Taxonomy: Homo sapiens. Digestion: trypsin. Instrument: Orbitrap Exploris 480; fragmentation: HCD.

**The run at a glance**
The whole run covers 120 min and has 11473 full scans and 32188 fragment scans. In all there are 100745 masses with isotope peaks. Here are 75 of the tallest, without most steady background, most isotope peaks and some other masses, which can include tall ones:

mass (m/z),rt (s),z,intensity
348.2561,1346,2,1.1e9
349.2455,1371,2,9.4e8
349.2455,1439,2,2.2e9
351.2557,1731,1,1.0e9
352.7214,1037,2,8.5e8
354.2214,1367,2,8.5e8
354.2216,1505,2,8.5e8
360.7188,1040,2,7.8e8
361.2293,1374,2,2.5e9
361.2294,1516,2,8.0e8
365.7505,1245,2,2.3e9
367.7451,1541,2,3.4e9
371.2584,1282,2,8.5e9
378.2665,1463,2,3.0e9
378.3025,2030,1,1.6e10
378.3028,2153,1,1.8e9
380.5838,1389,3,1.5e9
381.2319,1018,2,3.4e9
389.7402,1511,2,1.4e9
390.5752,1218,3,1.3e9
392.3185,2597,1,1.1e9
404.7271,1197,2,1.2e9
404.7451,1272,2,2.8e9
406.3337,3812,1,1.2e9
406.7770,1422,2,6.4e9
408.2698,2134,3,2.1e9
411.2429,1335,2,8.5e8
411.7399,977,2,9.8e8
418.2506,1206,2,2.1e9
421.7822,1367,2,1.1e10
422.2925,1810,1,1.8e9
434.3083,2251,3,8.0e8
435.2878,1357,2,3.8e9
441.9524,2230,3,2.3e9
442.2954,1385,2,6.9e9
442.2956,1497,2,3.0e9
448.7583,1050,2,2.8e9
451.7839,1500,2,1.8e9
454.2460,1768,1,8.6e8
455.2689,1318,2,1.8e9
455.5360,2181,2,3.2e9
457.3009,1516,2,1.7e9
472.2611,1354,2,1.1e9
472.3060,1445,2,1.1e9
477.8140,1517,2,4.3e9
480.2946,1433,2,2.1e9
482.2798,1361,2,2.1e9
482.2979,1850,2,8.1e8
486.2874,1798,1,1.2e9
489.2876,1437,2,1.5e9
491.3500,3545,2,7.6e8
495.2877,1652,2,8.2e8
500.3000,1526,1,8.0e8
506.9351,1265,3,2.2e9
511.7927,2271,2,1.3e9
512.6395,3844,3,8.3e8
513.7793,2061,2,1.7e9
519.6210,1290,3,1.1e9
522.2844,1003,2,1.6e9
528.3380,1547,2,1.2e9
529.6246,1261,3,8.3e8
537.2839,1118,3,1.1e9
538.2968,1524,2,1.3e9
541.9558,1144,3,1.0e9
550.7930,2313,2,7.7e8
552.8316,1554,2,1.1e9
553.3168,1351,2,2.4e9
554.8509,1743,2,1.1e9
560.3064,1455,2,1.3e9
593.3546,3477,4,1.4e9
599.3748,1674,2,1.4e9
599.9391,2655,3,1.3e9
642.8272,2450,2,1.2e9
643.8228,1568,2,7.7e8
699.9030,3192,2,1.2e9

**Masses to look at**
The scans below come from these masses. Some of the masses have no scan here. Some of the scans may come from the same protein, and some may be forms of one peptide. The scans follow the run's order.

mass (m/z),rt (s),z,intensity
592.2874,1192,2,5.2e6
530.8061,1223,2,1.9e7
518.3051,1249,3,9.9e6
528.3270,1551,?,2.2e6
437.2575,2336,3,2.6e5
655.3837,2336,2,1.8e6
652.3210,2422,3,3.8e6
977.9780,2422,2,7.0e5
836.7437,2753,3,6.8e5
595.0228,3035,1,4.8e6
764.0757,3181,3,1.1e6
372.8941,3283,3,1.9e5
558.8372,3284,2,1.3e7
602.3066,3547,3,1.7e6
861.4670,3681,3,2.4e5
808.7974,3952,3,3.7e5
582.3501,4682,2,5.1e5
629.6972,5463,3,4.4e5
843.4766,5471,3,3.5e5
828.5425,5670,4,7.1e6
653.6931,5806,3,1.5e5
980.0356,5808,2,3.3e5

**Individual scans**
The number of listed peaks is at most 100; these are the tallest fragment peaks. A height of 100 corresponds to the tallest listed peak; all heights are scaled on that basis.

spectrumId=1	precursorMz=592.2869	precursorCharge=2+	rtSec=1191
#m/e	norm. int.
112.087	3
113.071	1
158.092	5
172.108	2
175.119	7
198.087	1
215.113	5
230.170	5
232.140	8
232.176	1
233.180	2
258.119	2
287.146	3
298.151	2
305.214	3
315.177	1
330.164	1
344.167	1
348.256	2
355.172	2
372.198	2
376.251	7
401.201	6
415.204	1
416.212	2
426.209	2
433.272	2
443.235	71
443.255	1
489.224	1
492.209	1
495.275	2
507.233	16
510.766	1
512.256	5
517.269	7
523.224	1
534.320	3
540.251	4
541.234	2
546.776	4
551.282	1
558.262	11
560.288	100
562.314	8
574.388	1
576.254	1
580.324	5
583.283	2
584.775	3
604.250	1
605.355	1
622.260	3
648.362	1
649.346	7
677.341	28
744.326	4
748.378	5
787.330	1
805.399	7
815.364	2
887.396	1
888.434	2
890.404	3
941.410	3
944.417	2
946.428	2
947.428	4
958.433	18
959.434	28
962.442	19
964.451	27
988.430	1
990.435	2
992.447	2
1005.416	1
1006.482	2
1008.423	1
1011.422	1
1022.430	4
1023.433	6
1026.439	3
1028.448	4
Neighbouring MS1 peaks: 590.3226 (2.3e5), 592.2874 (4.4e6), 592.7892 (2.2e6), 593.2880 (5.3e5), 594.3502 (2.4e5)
Matched peaks:
175.119,y1 +R
232.140,y2 +G
507.233,y5 +AGM(ox)
622.260,y6 +N(deam)
376.251,b1 +(tmtpro)-A
433.272,b2 +G
562.314,b3 +E
677.341,b4 +N(deam)
748.378,b5 +A
805.399,b6 +G
158.092,y1-NH3
215.113,y2-NH3
315.177,y3-CH4SO
372.198,y4-CH4SO
443.235,y5-CH4SO
558.262,y6-CH4SO
744.326,y8-CH4SO
888.434,b7-CH4SO
348.256,a1
534.320,a3
649.346,a4
560.288,parent-CH4SO²⁺
583.283,parent-H2O²⁺
112.087,imm. R-NH3
305.214,tag ion
Possible peptides:
- (tmtpro)-AGEN(deam)AGM(ox)GR (0.99)
From: EMILIN-2 (EMILIN2, Q9BXX0)

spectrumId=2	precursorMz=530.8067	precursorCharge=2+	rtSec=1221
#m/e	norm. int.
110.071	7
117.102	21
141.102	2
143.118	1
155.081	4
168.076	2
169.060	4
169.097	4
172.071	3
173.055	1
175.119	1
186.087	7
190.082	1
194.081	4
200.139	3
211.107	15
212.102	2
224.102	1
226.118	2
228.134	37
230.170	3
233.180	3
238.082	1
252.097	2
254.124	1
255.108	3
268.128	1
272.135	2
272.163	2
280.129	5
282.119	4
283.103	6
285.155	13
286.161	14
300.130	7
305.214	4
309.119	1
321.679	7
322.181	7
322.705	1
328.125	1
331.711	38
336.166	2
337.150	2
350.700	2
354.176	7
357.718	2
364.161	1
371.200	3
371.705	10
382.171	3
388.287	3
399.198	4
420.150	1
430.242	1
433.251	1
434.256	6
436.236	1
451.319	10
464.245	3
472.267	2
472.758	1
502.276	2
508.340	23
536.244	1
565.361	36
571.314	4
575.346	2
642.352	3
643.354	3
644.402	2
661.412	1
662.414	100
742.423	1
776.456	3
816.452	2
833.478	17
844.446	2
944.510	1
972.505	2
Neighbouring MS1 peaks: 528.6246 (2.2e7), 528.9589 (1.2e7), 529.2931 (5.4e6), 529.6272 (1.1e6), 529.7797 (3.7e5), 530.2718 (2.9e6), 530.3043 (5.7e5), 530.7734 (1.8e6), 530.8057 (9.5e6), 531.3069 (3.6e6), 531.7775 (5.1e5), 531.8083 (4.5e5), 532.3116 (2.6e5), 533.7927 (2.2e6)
Matched peaks:
451.319,y1 +K(tmtpro)
508.340,y2 +G
565.361,y3 +G
662.414,y4 +P
331.711,y4²⁺
776.456,y5 +N
833.478,y6 +G
228.134,b2 +VQ
285.155,b3 +G
399.198,b4 +N
644.402,y4-H2O
816.452,y6-NH3
944.510,y7-NH3
472.758,y7-NH3²⁺
211.107,b2-NH3
268.128,b3-NH3
382.171,b4-NH3
536.244,b6-NH3
200.139,a2
371.200,a4
155.081,internal-PG
172.071,internal-GN
186.087,internal-QG
212.102,internal-NP
300.130,internal-QGN
305.214,tag ion
Possible peptides:
- VQGNPGGK(tmtpro) (0.99)
From: Lipoma-preferred partner (LPP, Q93052)

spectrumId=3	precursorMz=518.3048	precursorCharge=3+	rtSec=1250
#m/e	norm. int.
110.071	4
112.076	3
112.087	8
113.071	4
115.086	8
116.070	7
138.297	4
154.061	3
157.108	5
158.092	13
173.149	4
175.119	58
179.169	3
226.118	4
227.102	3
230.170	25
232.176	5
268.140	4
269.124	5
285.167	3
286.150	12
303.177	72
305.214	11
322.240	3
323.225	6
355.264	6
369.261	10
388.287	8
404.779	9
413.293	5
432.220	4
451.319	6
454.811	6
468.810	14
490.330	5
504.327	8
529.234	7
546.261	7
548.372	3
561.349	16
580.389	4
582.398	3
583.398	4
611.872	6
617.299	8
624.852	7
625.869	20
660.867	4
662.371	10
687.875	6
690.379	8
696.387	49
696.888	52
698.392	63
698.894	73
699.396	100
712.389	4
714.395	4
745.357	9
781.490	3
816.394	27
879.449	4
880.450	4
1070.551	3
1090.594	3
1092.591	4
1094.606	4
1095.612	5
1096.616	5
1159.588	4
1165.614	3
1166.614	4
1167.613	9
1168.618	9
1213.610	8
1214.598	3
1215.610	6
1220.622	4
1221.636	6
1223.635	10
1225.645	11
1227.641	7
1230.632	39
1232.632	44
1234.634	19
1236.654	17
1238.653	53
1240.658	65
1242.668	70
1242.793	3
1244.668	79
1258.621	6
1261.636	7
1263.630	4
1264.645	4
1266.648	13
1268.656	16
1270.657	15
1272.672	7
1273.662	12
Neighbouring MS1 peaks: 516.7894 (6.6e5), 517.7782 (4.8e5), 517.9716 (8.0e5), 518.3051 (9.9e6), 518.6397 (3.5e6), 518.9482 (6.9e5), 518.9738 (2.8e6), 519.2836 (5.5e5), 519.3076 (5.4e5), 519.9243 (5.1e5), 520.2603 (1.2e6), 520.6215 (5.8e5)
Matched peaks:
175.119,y1 +R
303.177,y2 +Q
432.220,y3 +E
546.261,y4 +N
617.299,y5 +A
745.357,y6 +Q
816.394,y7 +A
369.261,b1²⁺ +(tmtpro)-K(tmtpro)
404.779,b2²⁺ +A
468.810,b3²⁺ +Q
504.327,b4²⁺ +A
561.349,b5²⁺ +N
625.869,b6²⁺ +E
157.108,y1-H2O
158.092,y1-NH3
285.167,y2-H2O
286.150,y2-NH3
529.234,y4-NH3
112.087,imm. R-NH3
305.214,tag ion
Possible peptides:
- (tmtpro)-K(tmtpro)AQANEQR (0.99)
From: Huntingtin-interacting protein 1 (HIP1, O00291)

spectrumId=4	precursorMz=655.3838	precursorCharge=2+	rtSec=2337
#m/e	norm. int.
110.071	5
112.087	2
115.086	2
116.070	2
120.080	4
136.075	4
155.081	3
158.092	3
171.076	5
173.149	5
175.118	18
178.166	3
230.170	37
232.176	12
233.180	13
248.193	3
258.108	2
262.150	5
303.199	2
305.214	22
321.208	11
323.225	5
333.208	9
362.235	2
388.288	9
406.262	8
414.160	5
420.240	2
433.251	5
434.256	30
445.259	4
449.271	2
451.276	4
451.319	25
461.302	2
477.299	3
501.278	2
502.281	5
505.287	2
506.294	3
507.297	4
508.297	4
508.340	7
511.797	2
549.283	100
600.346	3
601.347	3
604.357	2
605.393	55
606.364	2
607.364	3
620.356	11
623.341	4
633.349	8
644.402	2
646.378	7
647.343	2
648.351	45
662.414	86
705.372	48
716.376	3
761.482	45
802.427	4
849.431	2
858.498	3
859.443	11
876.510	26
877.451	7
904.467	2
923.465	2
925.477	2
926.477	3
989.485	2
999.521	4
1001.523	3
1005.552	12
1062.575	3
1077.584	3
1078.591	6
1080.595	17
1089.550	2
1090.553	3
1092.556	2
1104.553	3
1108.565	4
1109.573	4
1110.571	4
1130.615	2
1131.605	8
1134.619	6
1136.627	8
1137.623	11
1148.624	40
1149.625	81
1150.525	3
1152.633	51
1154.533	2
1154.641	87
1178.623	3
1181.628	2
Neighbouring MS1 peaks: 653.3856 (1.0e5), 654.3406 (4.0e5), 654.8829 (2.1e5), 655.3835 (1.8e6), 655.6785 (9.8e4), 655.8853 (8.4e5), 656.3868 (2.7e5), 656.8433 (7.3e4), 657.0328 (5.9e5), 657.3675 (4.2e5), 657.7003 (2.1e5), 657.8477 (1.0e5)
Matched peaks:
451.319,y1 +K(tmtpro)
508.340,y2 +G
605.393,y3 +P
662.414,y4 +G
761.482,y5 +V
876.510,y6 +D
434.256,b1 +(tmtpro)-E
549.283,b2 +D
648.351,b3 +V
705.372,b4 +G
802.427,b5 +P
859.443,b6 +G
644.402,y4-H2O
858.498,y6-H2O
406.262,a1
620.356,a3
646.378,parent-H2O²⁺
155.081,internal-GP
305.214,tag ion
Possible peptides:
- (tmtpro)-EDVGPGK(tmtpro) (0.99)
From: Aldo-keto reductase family 1 member A1 (AKR1A1, P14550)

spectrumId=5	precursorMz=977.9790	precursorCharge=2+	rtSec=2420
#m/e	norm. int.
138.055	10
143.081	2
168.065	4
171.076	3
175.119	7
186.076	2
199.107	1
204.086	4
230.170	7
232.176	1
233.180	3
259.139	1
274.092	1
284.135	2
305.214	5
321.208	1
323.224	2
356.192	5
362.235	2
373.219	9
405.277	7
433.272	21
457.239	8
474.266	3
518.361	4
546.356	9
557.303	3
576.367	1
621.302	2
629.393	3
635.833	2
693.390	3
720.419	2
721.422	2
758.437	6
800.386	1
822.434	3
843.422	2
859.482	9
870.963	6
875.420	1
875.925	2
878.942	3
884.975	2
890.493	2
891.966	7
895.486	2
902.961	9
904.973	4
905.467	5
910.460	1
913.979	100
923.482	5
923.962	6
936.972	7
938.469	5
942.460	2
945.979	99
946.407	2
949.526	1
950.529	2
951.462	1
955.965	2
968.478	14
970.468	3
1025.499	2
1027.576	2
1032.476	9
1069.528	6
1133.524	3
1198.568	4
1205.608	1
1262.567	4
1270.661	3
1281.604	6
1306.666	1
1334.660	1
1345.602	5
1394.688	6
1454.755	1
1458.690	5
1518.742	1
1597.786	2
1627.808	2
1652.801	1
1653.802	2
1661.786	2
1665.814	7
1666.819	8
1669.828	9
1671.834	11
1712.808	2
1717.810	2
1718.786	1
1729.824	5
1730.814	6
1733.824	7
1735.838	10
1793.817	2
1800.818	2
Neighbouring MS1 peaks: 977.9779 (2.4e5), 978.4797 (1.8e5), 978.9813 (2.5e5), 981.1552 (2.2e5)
Matched peaks:
175.119,y1 +R
373.219,y3 +PT
474.266,y4 +T
621.302,y5 +M(ox)
1032.476,y9
1133.524,y10 +T
1262.567,y11 +E
433.272,b1 +(tmtpro)-Q
546.356,b2 +L
693.390,b3 +M(ox)
822.434,b4 +E
923.482,b5 +T
1205.608,b8 +PAN
1334.660,b9 +E
259.139,y2-NH3
356.192,y3-NH3
457.239,y4-NH3
557.303,y5-CH4SO
800.386,y7-CH4SO
968.478,y9-CH4SO
1069.528,y10-CH4SO
1198.568,y11-CH4SO
1345.602,y12-CH4SO
1458.690,y13-CH4SO
629.393,b3-CH4SO
758.437,b4-CH4SO
859.482,b5-CH4SO
905.467,b5-H2O
1027.576,b7-CH4SO
1270.661,b9-CH4SO
1518.742,b11-CH4SO
1661.786,b12-H2O
405.277,a1
518.361,a2
895.486,a5
1306.666,a9
945.979,parent-CH4SO²⁺
305.214,tag ion
Possible peptides:
- (tmtpro)-QLM(ox)ETPANEM(ox)TPTR (0.99)
From: Cytosol aminopeptidase (LAP3, P28838)

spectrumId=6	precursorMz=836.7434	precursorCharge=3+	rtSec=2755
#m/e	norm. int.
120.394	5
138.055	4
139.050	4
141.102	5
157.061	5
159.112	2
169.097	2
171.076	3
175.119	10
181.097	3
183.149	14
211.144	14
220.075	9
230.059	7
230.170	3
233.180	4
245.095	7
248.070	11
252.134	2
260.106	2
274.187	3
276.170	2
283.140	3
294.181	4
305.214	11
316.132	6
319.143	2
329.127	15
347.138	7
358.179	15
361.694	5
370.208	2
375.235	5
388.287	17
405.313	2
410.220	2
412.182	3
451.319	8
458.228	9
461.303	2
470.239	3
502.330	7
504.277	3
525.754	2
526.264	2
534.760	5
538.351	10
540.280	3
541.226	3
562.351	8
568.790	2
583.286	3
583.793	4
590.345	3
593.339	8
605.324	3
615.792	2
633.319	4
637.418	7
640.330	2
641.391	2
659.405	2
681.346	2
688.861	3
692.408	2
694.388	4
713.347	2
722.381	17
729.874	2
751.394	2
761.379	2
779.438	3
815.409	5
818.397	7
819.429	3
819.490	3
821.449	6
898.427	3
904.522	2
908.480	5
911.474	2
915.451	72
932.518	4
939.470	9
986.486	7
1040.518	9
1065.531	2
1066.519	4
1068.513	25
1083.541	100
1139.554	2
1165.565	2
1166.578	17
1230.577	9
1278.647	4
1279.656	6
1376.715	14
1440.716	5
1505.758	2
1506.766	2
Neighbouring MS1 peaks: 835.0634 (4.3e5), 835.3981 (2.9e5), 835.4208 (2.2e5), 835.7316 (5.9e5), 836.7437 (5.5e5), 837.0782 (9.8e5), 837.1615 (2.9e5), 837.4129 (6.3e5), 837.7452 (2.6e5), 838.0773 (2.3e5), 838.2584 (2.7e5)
Matched peaks:
175.119,y1 +R
274.187,y2 +V
375.235,y3 +T
504.277,y4 +E
633.319,y5 +E
761.379,y6 +Q
818.397,y7 +G
915.451,y8 +P
458.228,y8²⁺
986.486,y9 +A
1083.541,y10 +P
1230.577,y11 +M(ox)
615.792,y11²⁺
1440.716,y13 +PI
248.070,b2 +C(cam)S
347.138,b3 +V
939.470,b5 +C(cam)K(tmtpro)
470.239,b5²⁺
1068.513,b6 +E
534.760,b6²⁺
1165.565,b7 +P
583.286,b7²⁺
1278.647,b8 +I
713.347,b9²⁺ +M(ox)
898.427,y8-NH3
1065.531,y10-H2O
1066.519,y10-NH3
1166.578,y11-CH4SO
583.793,y11-CH4SO²⁺
1279.656,y12-CH4SO
1376.715,y13-CH4SO
1505.758,y14-CH4SO
230.059,b2-H2O
329.127,b3-H2O
525.754,b6-H2O²⁺
220.075,a2
319.143,a3
911.474,a5
1040.518,a6
815.409,parent-CH4SO³⁺
141.102,internal-PA-CO
169.097,internal-PA
183.149,internal-PI-CO
211.144,internal-PI
245.095,internal-M(ox)P
260.106,internal-VC(cam)
283.140,internal-PGQ
316.132,internal-M(ox)PA
358.179,internal-PIM(ox)
412.182,internal-PGQE
541.226,internal-PGQEE
562.351,internal-K(tmtpro)E
593.339,internal-C(cam)K(tmtpro)
641.391,internal-K(tmtpro)EP-H2O
659.405,internal-K(tmtpro)EP
692.408,internal-VC(cam)K(tmtpro)
722.381,internal-C(cam)K(tmtpro)E
779.438,internal-SVC(cam)K(tmtpro)
819.429,internal-C(cam)K(tmtpro)EP
821.449,internal-VC(cam)K(tmtpro)E
305.214,tag ion
1506.766,y14-CH4SO+i
Possible peptides:
- C(cam)SVC(cam)K(tmtpro)EPIM(ox)PAPGQEETVR (0.99)
From: Lipoma-preferred partner (LPP, Q93052)

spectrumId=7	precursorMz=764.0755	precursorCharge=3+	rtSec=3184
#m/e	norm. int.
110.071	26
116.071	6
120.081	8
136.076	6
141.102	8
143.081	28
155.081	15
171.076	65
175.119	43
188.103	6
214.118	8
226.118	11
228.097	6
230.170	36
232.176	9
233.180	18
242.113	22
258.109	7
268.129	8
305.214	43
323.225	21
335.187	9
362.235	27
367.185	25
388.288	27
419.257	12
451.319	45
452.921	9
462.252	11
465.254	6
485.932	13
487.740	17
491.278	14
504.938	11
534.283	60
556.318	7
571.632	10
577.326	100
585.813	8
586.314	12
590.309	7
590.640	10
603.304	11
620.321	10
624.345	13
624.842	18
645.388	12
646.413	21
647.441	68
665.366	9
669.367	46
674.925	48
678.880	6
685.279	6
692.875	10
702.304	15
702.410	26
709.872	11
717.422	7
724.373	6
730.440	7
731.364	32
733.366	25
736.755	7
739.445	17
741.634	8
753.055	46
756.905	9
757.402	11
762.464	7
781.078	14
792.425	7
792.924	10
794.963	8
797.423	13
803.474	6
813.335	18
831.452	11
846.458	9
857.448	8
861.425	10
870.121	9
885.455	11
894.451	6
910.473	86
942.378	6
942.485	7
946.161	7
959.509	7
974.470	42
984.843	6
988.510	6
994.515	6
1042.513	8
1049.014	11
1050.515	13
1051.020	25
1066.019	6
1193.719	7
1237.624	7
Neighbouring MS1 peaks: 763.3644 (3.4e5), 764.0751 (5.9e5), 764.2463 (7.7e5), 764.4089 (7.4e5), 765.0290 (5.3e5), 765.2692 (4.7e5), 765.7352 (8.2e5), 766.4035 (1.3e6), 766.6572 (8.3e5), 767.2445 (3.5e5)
Matched peaks:
451.319,y1 +K(tmtpro)
647.441,y3 +PV
762.464,y4 +D
646.413,y6²⁺ +PK(tmtpro)
674.925,y7²⁺ +G
739.445,y8²⁺ +E
803.474,y9²⁺ +Q
586.314,y10³⁺ +C(triox)
362.235,b1 +(tmtpro)-G
419.257,b2 +G
534.283,b3 +D
685.279,b4 +C(triox)
813.335,b5 +Q
942.378,b6 +E
730.440,y8-H2O²⁺
794.963,y9-NH3²⁺
645.388,internal-PK(tmtpro)D
702.410,internal-GPK(tmtpro)D
305.214,tag ion
Possible peptides:
- (tmtpro)-GGDC(triox)QEGPK(tmtpro)DPVK(tmtpro) (0.90)
From: EMILIN-2 (EMILIN2, Q9BXX0)

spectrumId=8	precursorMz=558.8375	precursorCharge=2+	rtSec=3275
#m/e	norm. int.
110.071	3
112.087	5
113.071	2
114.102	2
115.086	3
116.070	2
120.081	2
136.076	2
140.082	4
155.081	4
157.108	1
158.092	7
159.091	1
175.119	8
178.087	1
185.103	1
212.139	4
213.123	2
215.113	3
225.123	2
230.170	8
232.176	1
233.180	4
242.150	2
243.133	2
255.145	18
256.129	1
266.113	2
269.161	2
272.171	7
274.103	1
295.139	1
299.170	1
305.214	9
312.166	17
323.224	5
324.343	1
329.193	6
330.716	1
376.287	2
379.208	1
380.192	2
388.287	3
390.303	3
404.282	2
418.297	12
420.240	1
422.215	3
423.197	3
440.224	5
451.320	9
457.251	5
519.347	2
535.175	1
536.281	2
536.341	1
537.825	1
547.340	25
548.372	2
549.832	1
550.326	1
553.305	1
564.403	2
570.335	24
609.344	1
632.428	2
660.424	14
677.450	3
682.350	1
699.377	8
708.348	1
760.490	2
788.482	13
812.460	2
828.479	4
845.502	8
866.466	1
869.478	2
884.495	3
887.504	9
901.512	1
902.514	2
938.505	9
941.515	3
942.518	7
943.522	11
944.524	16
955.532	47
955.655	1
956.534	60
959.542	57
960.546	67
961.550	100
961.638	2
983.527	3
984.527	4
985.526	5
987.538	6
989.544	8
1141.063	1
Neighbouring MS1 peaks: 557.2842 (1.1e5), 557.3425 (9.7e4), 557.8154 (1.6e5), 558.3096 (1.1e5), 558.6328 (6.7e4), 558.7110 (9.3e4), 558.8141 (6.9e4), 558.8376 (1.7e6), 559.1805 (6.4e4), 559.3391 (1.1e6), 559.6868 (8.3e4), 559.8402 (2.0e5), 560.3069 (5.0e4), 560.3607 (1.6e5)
Matched peaks:
175.119,y1 +R
272.171,y2 +P
329.193,y3 +G
457.251,y4 +Q
570.335,y5 +L
699.377,y6 +E
418.297,b1 +(tmtpro)-L
547.340,b2 +E
660.424,b3 +L
788.482,b4 +Q
845.502,b5 +G
157.108,y1-H2O
158.092,y1-NH3
255.145,y2-NH3
312.166,y3-NH3
440.224,y4-NH3
553.305,y5-NH3
682.350,y6-NH3
828.479,b5-NH3
390.303,a1
519.347,a2
632.428,a3
760.490,a4
549.832,parent-H2O²⁺
550.326,parent-NH3²⁺
299.170,internal-LQG
112.087,imm. R-NH3
305.214,tag ion
Possible peptides:
- (tmtpro)-LELQGPR (0.98)
From: Nucleolin (NCL, P19338) (or a close relative)

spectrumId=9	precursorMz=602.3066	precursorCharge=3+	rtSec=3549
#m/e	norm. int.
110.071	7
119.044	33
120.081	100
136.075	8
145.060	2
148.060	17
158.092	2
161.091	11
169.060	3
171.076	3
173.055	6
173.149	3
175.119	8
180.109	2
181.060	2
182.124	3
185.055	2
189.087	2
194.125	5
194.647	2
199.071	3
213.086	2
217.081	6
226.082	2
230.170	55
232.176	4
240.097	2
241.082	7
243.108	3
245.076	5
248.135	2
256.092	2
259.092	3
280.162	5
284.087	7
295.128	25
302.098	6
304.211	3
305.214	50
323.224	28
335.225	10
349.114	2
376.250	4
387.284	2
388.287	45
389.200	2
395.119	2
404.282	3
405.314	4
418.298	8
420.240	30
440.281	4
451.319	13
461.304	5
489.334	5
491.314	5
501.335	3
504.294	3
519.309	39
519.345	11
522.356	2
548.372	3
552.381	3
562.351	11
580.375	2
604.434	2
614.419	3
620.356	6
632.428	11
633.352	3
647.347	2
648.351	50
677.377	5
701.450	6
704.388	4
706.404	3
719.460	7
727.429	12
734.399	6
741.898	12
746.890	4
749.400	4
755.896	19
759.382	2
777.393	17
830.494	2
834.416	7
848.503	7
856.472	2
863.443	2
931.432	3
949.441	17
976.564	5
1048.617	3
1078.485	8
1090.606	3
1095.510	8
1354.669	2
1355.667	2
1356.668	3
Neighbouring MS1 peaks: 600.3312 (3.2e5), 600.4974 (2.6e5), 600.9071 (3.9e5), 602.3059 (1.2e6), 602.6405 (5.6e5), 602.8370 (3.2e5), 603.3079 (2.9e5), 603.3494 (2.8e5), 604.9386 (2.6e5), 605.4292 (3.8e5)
Matched peaks:
148.060,y1 +E
295.128,y2 +F
727.429,y3 +K(tmtpro)
856.472,y4 +E
420.240,b1 +(tmtpro)-D
519.309,b2 +V
648.351,b3 +E
777.393,b4 +E
834.416,b5 +G
949.441,b6 +D
1078.485,b7 +E
755.896,b8²⁺ +K(tmtpro)
759.382,b4-H2O
931.432,b6-H2O
746.890,b8-H2O²⁺
491.314,a2
620.356,a3
749.400,a4
284.087,internal-EGD-H2O
302.098,internal-EGD
677.377,internal-DEK(tmtpro)
734.399,internal-GDEK(tmtpro)
120.081,imm. F
305.214,tag ion
Possible peptides:
- (tmtpro)-DVEEGDEK(tmtpro)FE (0.99)
From: Ribosome maturation protein SBDS (SBDS, Q9Y3A5)

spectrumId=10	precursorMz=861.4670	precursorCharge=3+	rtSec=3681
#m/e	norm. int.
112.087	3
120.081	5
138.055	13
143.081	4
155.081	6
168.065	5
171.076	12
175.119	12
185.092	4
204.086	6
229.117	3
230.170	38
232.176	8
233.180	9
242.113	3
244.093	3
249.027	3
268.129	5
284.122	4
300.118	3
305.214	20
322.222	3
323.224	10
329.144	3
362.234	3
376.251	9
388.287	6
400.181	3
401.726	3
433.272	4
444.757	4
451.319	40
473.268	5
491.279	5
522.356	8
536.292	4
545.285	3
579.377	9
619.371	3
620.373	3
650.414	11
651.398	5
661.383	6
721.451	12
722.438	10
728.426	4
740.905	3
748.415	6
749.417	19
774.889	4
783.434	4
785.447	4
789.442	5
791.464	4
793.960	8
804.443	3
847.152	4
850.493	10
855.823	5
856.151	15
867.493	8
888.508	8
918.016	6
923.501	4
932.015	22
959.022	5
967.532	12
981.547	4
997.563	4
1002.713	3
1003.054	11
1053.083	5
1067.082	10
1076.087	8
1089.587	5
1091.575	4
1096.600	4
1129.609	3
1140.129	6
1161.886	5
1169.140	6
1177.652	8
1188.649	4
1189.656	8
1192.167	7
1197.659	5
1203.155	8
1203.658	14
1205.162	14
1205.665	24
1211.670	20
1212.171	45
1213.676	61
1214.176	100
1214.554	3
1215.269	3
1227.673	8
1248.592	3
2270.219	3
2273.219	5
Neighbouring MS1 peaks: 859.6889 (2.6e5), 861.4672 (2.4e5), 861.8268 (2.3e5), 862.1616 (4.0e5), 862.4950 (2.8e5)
Matched peaks: no ion series assigned
Possible peptides: no peptide assigned

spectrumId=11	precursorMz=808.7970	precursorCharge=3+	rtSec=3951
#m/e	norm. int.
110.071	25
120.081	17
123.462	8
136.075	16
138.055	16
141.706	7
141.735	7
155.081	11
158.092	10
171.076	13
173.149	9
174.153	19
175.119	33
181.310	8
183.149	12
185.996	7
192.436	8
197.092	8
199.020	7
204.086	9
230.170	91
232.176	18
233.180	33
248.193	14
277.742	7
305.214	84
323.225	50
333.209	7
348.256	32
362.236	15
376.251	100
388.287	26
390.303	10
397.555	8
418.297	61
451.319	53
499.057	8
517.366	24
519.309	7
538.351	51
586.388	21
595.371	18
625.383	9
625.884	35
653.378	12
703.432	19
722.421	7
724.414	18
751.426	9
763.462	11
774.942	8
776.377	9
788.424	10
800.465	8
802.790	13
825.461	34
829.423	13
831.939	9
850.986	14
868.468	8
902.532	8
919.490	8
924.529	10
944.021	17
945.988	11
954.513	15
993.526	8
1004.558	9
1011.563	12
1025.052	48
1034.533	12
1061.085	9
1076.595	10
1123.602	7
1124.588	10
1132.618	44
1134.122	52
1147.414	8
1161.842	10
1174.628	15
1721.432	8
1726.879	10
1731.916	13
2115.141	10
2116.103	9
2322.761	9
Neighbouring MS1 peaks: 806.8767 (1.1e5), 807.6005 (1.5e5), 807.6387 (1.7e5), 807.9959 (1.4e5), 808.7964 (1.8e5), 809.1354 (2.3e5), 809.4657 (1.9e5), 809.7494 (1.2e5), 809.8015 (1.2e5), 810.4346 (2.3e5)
Matched peaks:
451.319,y1 +K(tmtpro)
538.351,y2 +S
653.378,y3 +N(deam)
724.414,y4 +A
825.461,y5 +T
924.529,y6 +V
1011.563,y7 +S
1174.628,y8 +Y
954.513,y12²⁺
418.297,b1 +(tmtpro)-I
517.366,b2 +V
703.432,b4 +AD
625.884,b6²⁺ +K(tmtpro)D
800.465,b9²⁺ +YSV
850.986,b10²⁺ +T
944.021,b12²⁺ +AN(deam)
390.303,a1
802.790,parent-H2O³⁺
136.075,imm. Y
305.214,tag ion
Possible peptides:
- (tmtpro)-IVADK(tmtpro)DYSVTAN(deam)SK(tmtpro) (0.99)
From: L-lactate dehydrogenase B chain (LDHB, P07195)

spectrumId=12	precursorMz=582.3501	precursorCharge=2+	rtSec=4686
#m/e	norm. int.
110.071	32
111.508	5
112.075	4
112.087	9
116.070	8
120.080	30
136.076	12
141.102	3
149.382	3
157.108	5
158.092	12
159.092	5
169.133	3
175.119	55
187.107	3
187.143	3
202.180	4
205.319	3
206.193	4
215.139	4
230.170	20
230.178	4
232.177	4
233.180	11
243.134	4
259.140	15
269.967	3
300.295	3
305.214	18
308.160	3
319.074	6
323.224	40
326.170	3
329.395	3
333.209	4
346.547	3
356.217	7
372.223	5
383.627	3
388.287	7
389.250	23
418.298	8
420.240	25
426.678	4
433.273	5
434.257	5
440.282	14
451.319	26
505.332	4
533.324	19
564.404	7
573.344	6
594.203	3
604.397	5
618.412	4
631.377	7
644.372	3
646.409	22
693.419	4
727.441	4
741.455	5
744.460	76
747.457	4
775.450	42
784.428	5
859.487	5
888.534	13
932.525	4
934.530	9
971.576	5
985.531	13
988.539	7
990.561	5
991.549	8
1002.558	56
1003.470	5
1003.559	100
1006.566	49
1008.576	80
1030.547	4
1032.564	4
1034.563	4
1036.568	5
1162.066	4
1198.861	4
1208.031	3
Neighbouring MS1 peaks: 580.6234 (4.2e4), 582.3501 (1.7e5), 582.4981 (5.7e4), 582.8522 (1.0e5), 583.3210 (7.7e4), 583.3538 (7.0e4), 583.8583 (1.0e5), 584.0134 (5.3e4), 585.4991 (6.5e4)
Matched peaks:
175.119,y1 +R
389.250,y3 +LT
631.377,y5 +LE
744.460,y6 +L
420.240,b1 +(tmtpro)-D
533.324,b2 +L
646.409,b3 +L
775.450,b4 +E
888.534,b5 +L
157.108,y1-H2O
158.092,y1-NH3
259.140,y2-NH3
372.223,y3-NH3
971.576,b6-H2O
505.332,a2
618.412,a3
747.457,a4
573.344,parent-H2O²⁺
356.217,internal-LLE
112.087,imm. R-NH3
305.214,tag ion
Possible peptides:
- (tmtpro)-DLLELTR (0.95)
From: Neutrophil cytosol factor 4 (NCF4, Q15080)

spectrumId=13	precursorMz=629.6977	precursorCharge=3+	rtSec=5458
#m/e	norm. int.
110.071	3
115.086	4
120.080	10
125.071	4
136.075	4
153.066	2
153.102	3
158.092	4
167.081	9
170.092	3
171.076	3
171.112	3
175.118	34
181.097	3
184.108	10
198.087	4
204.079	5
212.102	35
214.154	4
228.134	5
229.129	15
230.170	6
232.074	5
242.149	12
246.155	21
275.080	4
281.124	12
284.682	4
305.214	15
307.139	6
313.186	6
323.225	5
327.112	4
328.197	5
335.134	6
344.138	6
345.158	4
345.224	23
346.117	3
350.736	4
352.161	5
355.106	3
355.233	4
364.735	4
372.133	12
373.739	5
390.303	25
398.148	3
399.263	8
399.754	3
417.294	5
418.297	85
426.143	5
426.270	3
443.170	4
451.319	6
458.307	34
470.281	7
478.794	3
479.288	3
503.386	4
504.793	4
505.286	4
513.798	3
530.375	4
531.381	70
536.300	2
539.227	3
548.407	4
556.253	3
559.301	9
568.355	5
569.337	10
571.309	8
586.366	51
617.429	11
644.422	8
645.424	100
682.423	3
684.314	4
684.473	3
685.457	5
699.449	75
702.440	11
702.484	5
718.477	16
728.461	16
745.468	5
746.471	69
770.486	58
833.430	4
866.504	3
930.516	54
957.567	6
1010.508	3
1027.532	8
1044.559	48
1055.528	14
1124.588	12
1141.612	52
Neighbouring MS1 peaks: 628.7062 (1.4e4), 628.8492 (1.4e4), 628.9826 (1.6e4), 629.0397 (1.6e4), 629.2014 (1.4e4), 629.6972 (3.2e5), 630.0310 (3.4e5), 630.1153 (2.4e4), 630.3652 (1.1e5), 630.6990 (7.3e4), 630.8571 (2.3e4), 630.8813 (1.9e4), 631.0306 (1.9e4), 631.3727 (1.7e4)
Matched peaks:
175.118,y1 +R
246.155,y2 +A
345.224,y3 +V
458.307,y4 +I
586.366,y5 +Q
699.449,y6 +L
770.486,y7 +A
930.516,y8 +C(cam)
1044.559,y9 +N
1141.612,y10 +P
571.309,y10²⁺
418.297,b1 +(tmtpro)-I
531.381,b2 +L
645.424,b3 +N
746.471,b4 +T
957.567,b6 +PN
158.092,y1-NH3
229.129,y2-NH3
328.197,y3-NH3
569.337,y5-NH3
682.423,y6-NH3
1027.532,y9-NH3
1124.588,y10-NH3
728.461,b4-H2O
390.303,a1
503.386,a2
617.429,a3
718.477,a4
171.112,internal-VA
184.108,internal-PN-CO
204.079,internal-C(cam)A-CO
212.102,internal-PN
214.154,internal-LQ-CO
228.134,internal-LN
232.074,internal-C(cam)A
242.149,internal-LQ
275.080,internal-NC(cam)
313.186,internal-ALQ
345.158,internal-C(cam)AL
346.117,internal-NC(cam)A
355.233,internal-LQI
372.133,internal-PNC(cam)
426.270,internal-ALQI
443.170,internal-PNC(cam)A
556.253,internal-PNC(cam)AL
684.314,internal-PNC(cam)ALQ
305.214,tag ion
Possible peptides:
- (tmtpro)-ILNTPNC(cam)ALQIVAR (0.99)
From: Stromal cell-derived factor 1 (CXCL12, P48061)

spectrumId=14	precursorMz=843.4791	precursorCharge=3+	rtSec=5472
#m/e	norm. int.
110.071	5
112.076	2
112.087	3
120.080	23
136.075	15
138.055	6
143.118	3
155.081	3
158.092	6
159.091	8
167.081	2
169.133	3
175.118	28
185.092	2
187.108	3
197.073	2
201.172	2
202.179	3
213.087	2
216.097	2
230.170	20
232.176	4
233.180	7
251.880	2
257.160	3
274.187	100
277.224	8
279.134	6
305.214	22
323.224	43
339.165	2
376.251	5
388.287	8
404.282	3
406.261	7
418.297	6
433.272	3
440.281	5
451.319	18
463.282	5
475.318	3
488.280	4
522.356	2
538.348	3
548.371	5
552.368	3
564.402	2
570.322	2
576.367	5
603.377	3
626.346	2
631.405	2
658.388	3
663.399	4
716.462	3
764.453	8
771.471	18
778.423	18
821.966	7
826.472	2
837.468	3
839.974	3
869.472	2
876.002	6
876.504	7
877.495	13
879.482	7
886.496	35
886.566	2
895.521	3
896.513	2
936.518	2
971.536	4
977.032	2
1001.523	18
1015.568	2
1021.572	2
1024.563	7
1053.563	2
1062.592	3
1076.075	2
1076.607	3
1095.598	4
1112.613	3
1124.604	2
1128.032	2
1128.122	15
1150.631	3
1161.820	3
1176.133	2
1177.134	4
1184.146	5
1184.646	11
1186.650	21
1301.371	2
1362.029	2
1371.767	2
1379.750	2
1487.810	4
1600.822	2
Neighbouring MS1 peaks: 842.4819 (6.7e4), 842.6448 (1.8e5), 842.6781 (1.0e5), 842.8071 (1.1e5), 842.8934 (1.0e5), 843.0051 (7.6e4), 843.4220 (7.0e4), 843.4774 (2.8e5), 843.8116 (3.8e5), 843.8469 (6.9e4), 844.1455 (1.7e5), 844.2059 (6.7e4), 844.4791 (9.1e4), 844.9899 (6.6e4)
Matched peaks:
175.118,y1 +R
274.187,y2 +V
488.280,y4 +VD
658.388,y6 +AV
771.471,y7 +L
886.496,y8 +D
1001.523,y9 +N(deam)
826.472,y12²⁺ +FAK(tmtpro)
876.002,y13²⁺ +V
977.032,y15²⁺ +SD
406.261,b1 +(tmtpro)-T
463.282,b2 +G
576.367,b3 +I
663.399,b4 +S
778.423,b5 +D
877.495,b6 +V
1024.563,b7 +F
1095.598,b8 +A
764.453,b9²⁺ +K(tmtpro)
821.966,b10²⁺ +N(deam)
879.482,b11²⁺ +D
971.536,b13²⁺ +LA
1128.122,b16²⁺ +VVD
158.092,y1-NH3
257.160,y2-NH3
570.322,y5-NH3
869.472,y8-NH3
1053.563,y17-NH3²⁺
548.371,a3
837.468,parent-H2O³⁺
112.087,imm. R-NH3
120.080,imm. F
305.214,tag ion
876.504,y13²⁺+i
Possible peptides:
- (tmtpro)-TGISDVFAK(tmtpro)N(deam)DLAVVDVR (0.99)
From: Nucleolin (NCL, P19338)

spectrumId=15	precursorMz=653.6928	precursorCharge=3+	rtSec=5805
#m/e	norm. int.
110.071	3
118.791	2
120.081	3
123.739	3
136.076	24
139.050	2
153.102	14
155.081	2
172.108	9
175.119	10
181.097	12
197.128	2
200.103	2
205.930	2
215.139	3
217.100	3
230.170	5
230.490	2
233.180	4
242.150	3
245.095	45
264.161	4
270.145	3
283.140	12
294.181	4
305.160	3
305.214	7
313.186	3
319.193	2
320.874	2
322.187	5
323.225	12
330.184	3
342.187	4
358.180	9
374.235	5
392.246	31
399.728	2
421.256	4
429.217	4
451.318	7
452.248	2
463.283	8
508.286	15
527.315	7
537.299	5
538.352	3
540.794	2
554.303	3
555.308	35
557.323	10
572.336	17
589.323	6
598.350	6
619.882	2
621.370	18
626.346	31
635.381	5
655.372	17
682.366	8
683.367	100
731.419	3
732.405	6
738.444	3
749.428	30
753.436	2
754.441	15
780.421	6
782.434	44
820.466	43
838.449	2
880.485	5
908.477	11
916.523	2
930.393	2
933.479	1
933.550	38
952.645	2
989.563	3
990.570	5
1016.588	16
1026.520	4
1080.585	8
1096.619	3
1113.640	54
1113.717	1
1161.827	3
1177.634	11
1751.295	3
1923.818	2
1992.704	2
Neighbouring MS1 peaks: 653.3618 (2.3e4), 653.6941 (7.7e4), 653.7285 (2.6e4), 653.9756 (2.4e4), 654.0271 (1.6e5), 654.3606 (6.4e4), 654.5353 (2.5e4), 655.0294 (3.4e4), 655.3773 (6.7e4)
Matched peaks:
175.119,y1 +R
322.187,y2 +F
421.256,y3 +V
508.286,y4 +S
621.370,y5 +L
749.428,y6 +Q
820.466,y7 +A
933.550,y8 +L
1080.585,y9 +M(ox)
540.794,y9²⁺
1177.634,y10 +P
589.323,y10²⁺
392.246,b1 +(tmtpro)-S
555.308,b2 +Y
683.367,b3 +Q
782.434,b4 +V
1026.520,b6 +PM(ox)
305.160,y2-NH3
731.419,y6-H2O
732.405,y6-NH3
916.523,y8-NH3
1016.588,y9-CH4SO
1113.640,y10-CH4SO
557.323,y10-CH4SO²⁺
537.299,b2-H2O
527.315,a2
655.372,a3
754.441,a4
172.108,internal-AQ-CO
197.128,internal-VP
200.103,internal-AQ
217.100,internal-PM(ox)-CO
242.150,internal-QL
245.095,internal-PM(ox)
313.186,internal-LAQ
358.180,internal-PM(ox)L
429.217,internal-PM(ox)LA
120.081,imm. F
136.076,imm. Y
305.214,tag ion
Possible peptides:
- (tmtpro)-SYQVPM(ox)LAQLSVFR (0.99)
From: Glia-derived nexin (SERPINE2, P07093)

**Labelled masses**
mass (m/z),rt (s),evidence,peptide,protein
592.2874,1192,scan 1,(tmtpro)-AGEN(deam)AGM(ox)GR,EMILIN2
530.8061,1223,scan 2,VQGNPGGK(tmtpro),LPP
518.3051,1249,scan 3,(tmtpro)-K(tmtpro)AQANEQR,HIP1
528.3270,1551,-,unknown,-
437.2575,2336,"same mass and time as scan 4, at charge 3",(tmtpro)-EDVGPGK(tmtpro),AKR1A1
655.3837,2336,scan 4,(tmtpro)-EDVGPGK(tmtpro),AKR1A1
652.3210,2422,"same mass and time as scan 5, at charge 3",(tmtpro)-QLM(ox)ETPANEM(ox)TPTR,LAP3
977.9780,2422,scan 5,(tmtpro)-QLM(ox)ETPANEM(ox)TPTR,LAP3
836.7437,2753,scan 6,C(cam)SVC(cam)K(tmtpro)EPIM(ox)PAPGQEETVR,LPP
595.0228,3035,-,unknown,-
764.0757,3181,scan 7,(tmtpro)-GGDC(triox)QEGPK(tmtpro)DPVK(tmtpro),EMILIN2
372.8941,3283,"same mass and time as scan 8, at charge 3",(tmtpro)-LELQGPR,NCL (or a close relative)
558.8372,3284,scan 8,(tmtpro)-LELQGPR,NCL (or a close relative)
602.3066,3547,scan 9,(tmtpro)-DVEEGDEK(tmtpro)FE,SBDS
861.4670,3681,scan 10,unknown,-
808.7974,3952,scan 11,(tmtpro)-IVADK(tmtpro)DYSVTAN(deam)SK(tmtpro),LDHB
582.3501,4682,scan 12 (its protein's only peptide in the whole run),(tmtpro)-DLLELTR,NCF4 (rests on one peptide)
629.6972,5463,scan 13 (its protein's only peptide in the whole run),(tmtpro)-ILNTPNC(cam)ALQIVAR,CXCL12 (rests on one peptide)
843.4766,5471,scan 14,(tmtpro)-TGISDVFAK(tmtpro)N(deam)DLAVVDVR,NCL
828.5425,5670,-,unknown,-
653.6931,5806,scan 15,(tmtpro)-SYQVPM(ox)LAQLSVFR,SERPINE2
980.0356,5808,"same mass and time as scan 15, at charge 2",(tmtpro)-SYQVPM(ox)LAQLSVFR,SERPINE2

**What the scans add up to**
- Scans 1 and 7: 2 peptides of EMILIN-2 (EMILIN2, Q9BXX0). These scans cover residues 115-127 and 634-642 of its 1053 residues.
- Scans 2 and 6: 2 peptides of Lipoma-preferred partner (LPP, Q93052). These scans cover residues 101-108 and 536-554 of its 612 residues.
- Scans 8 and 14: 2 peptides of Nucleolin (NCL, P19338). These scans cover residues 325-342 and 555-561 of its 710 residues. 1 of the peptides could also come from a close relative.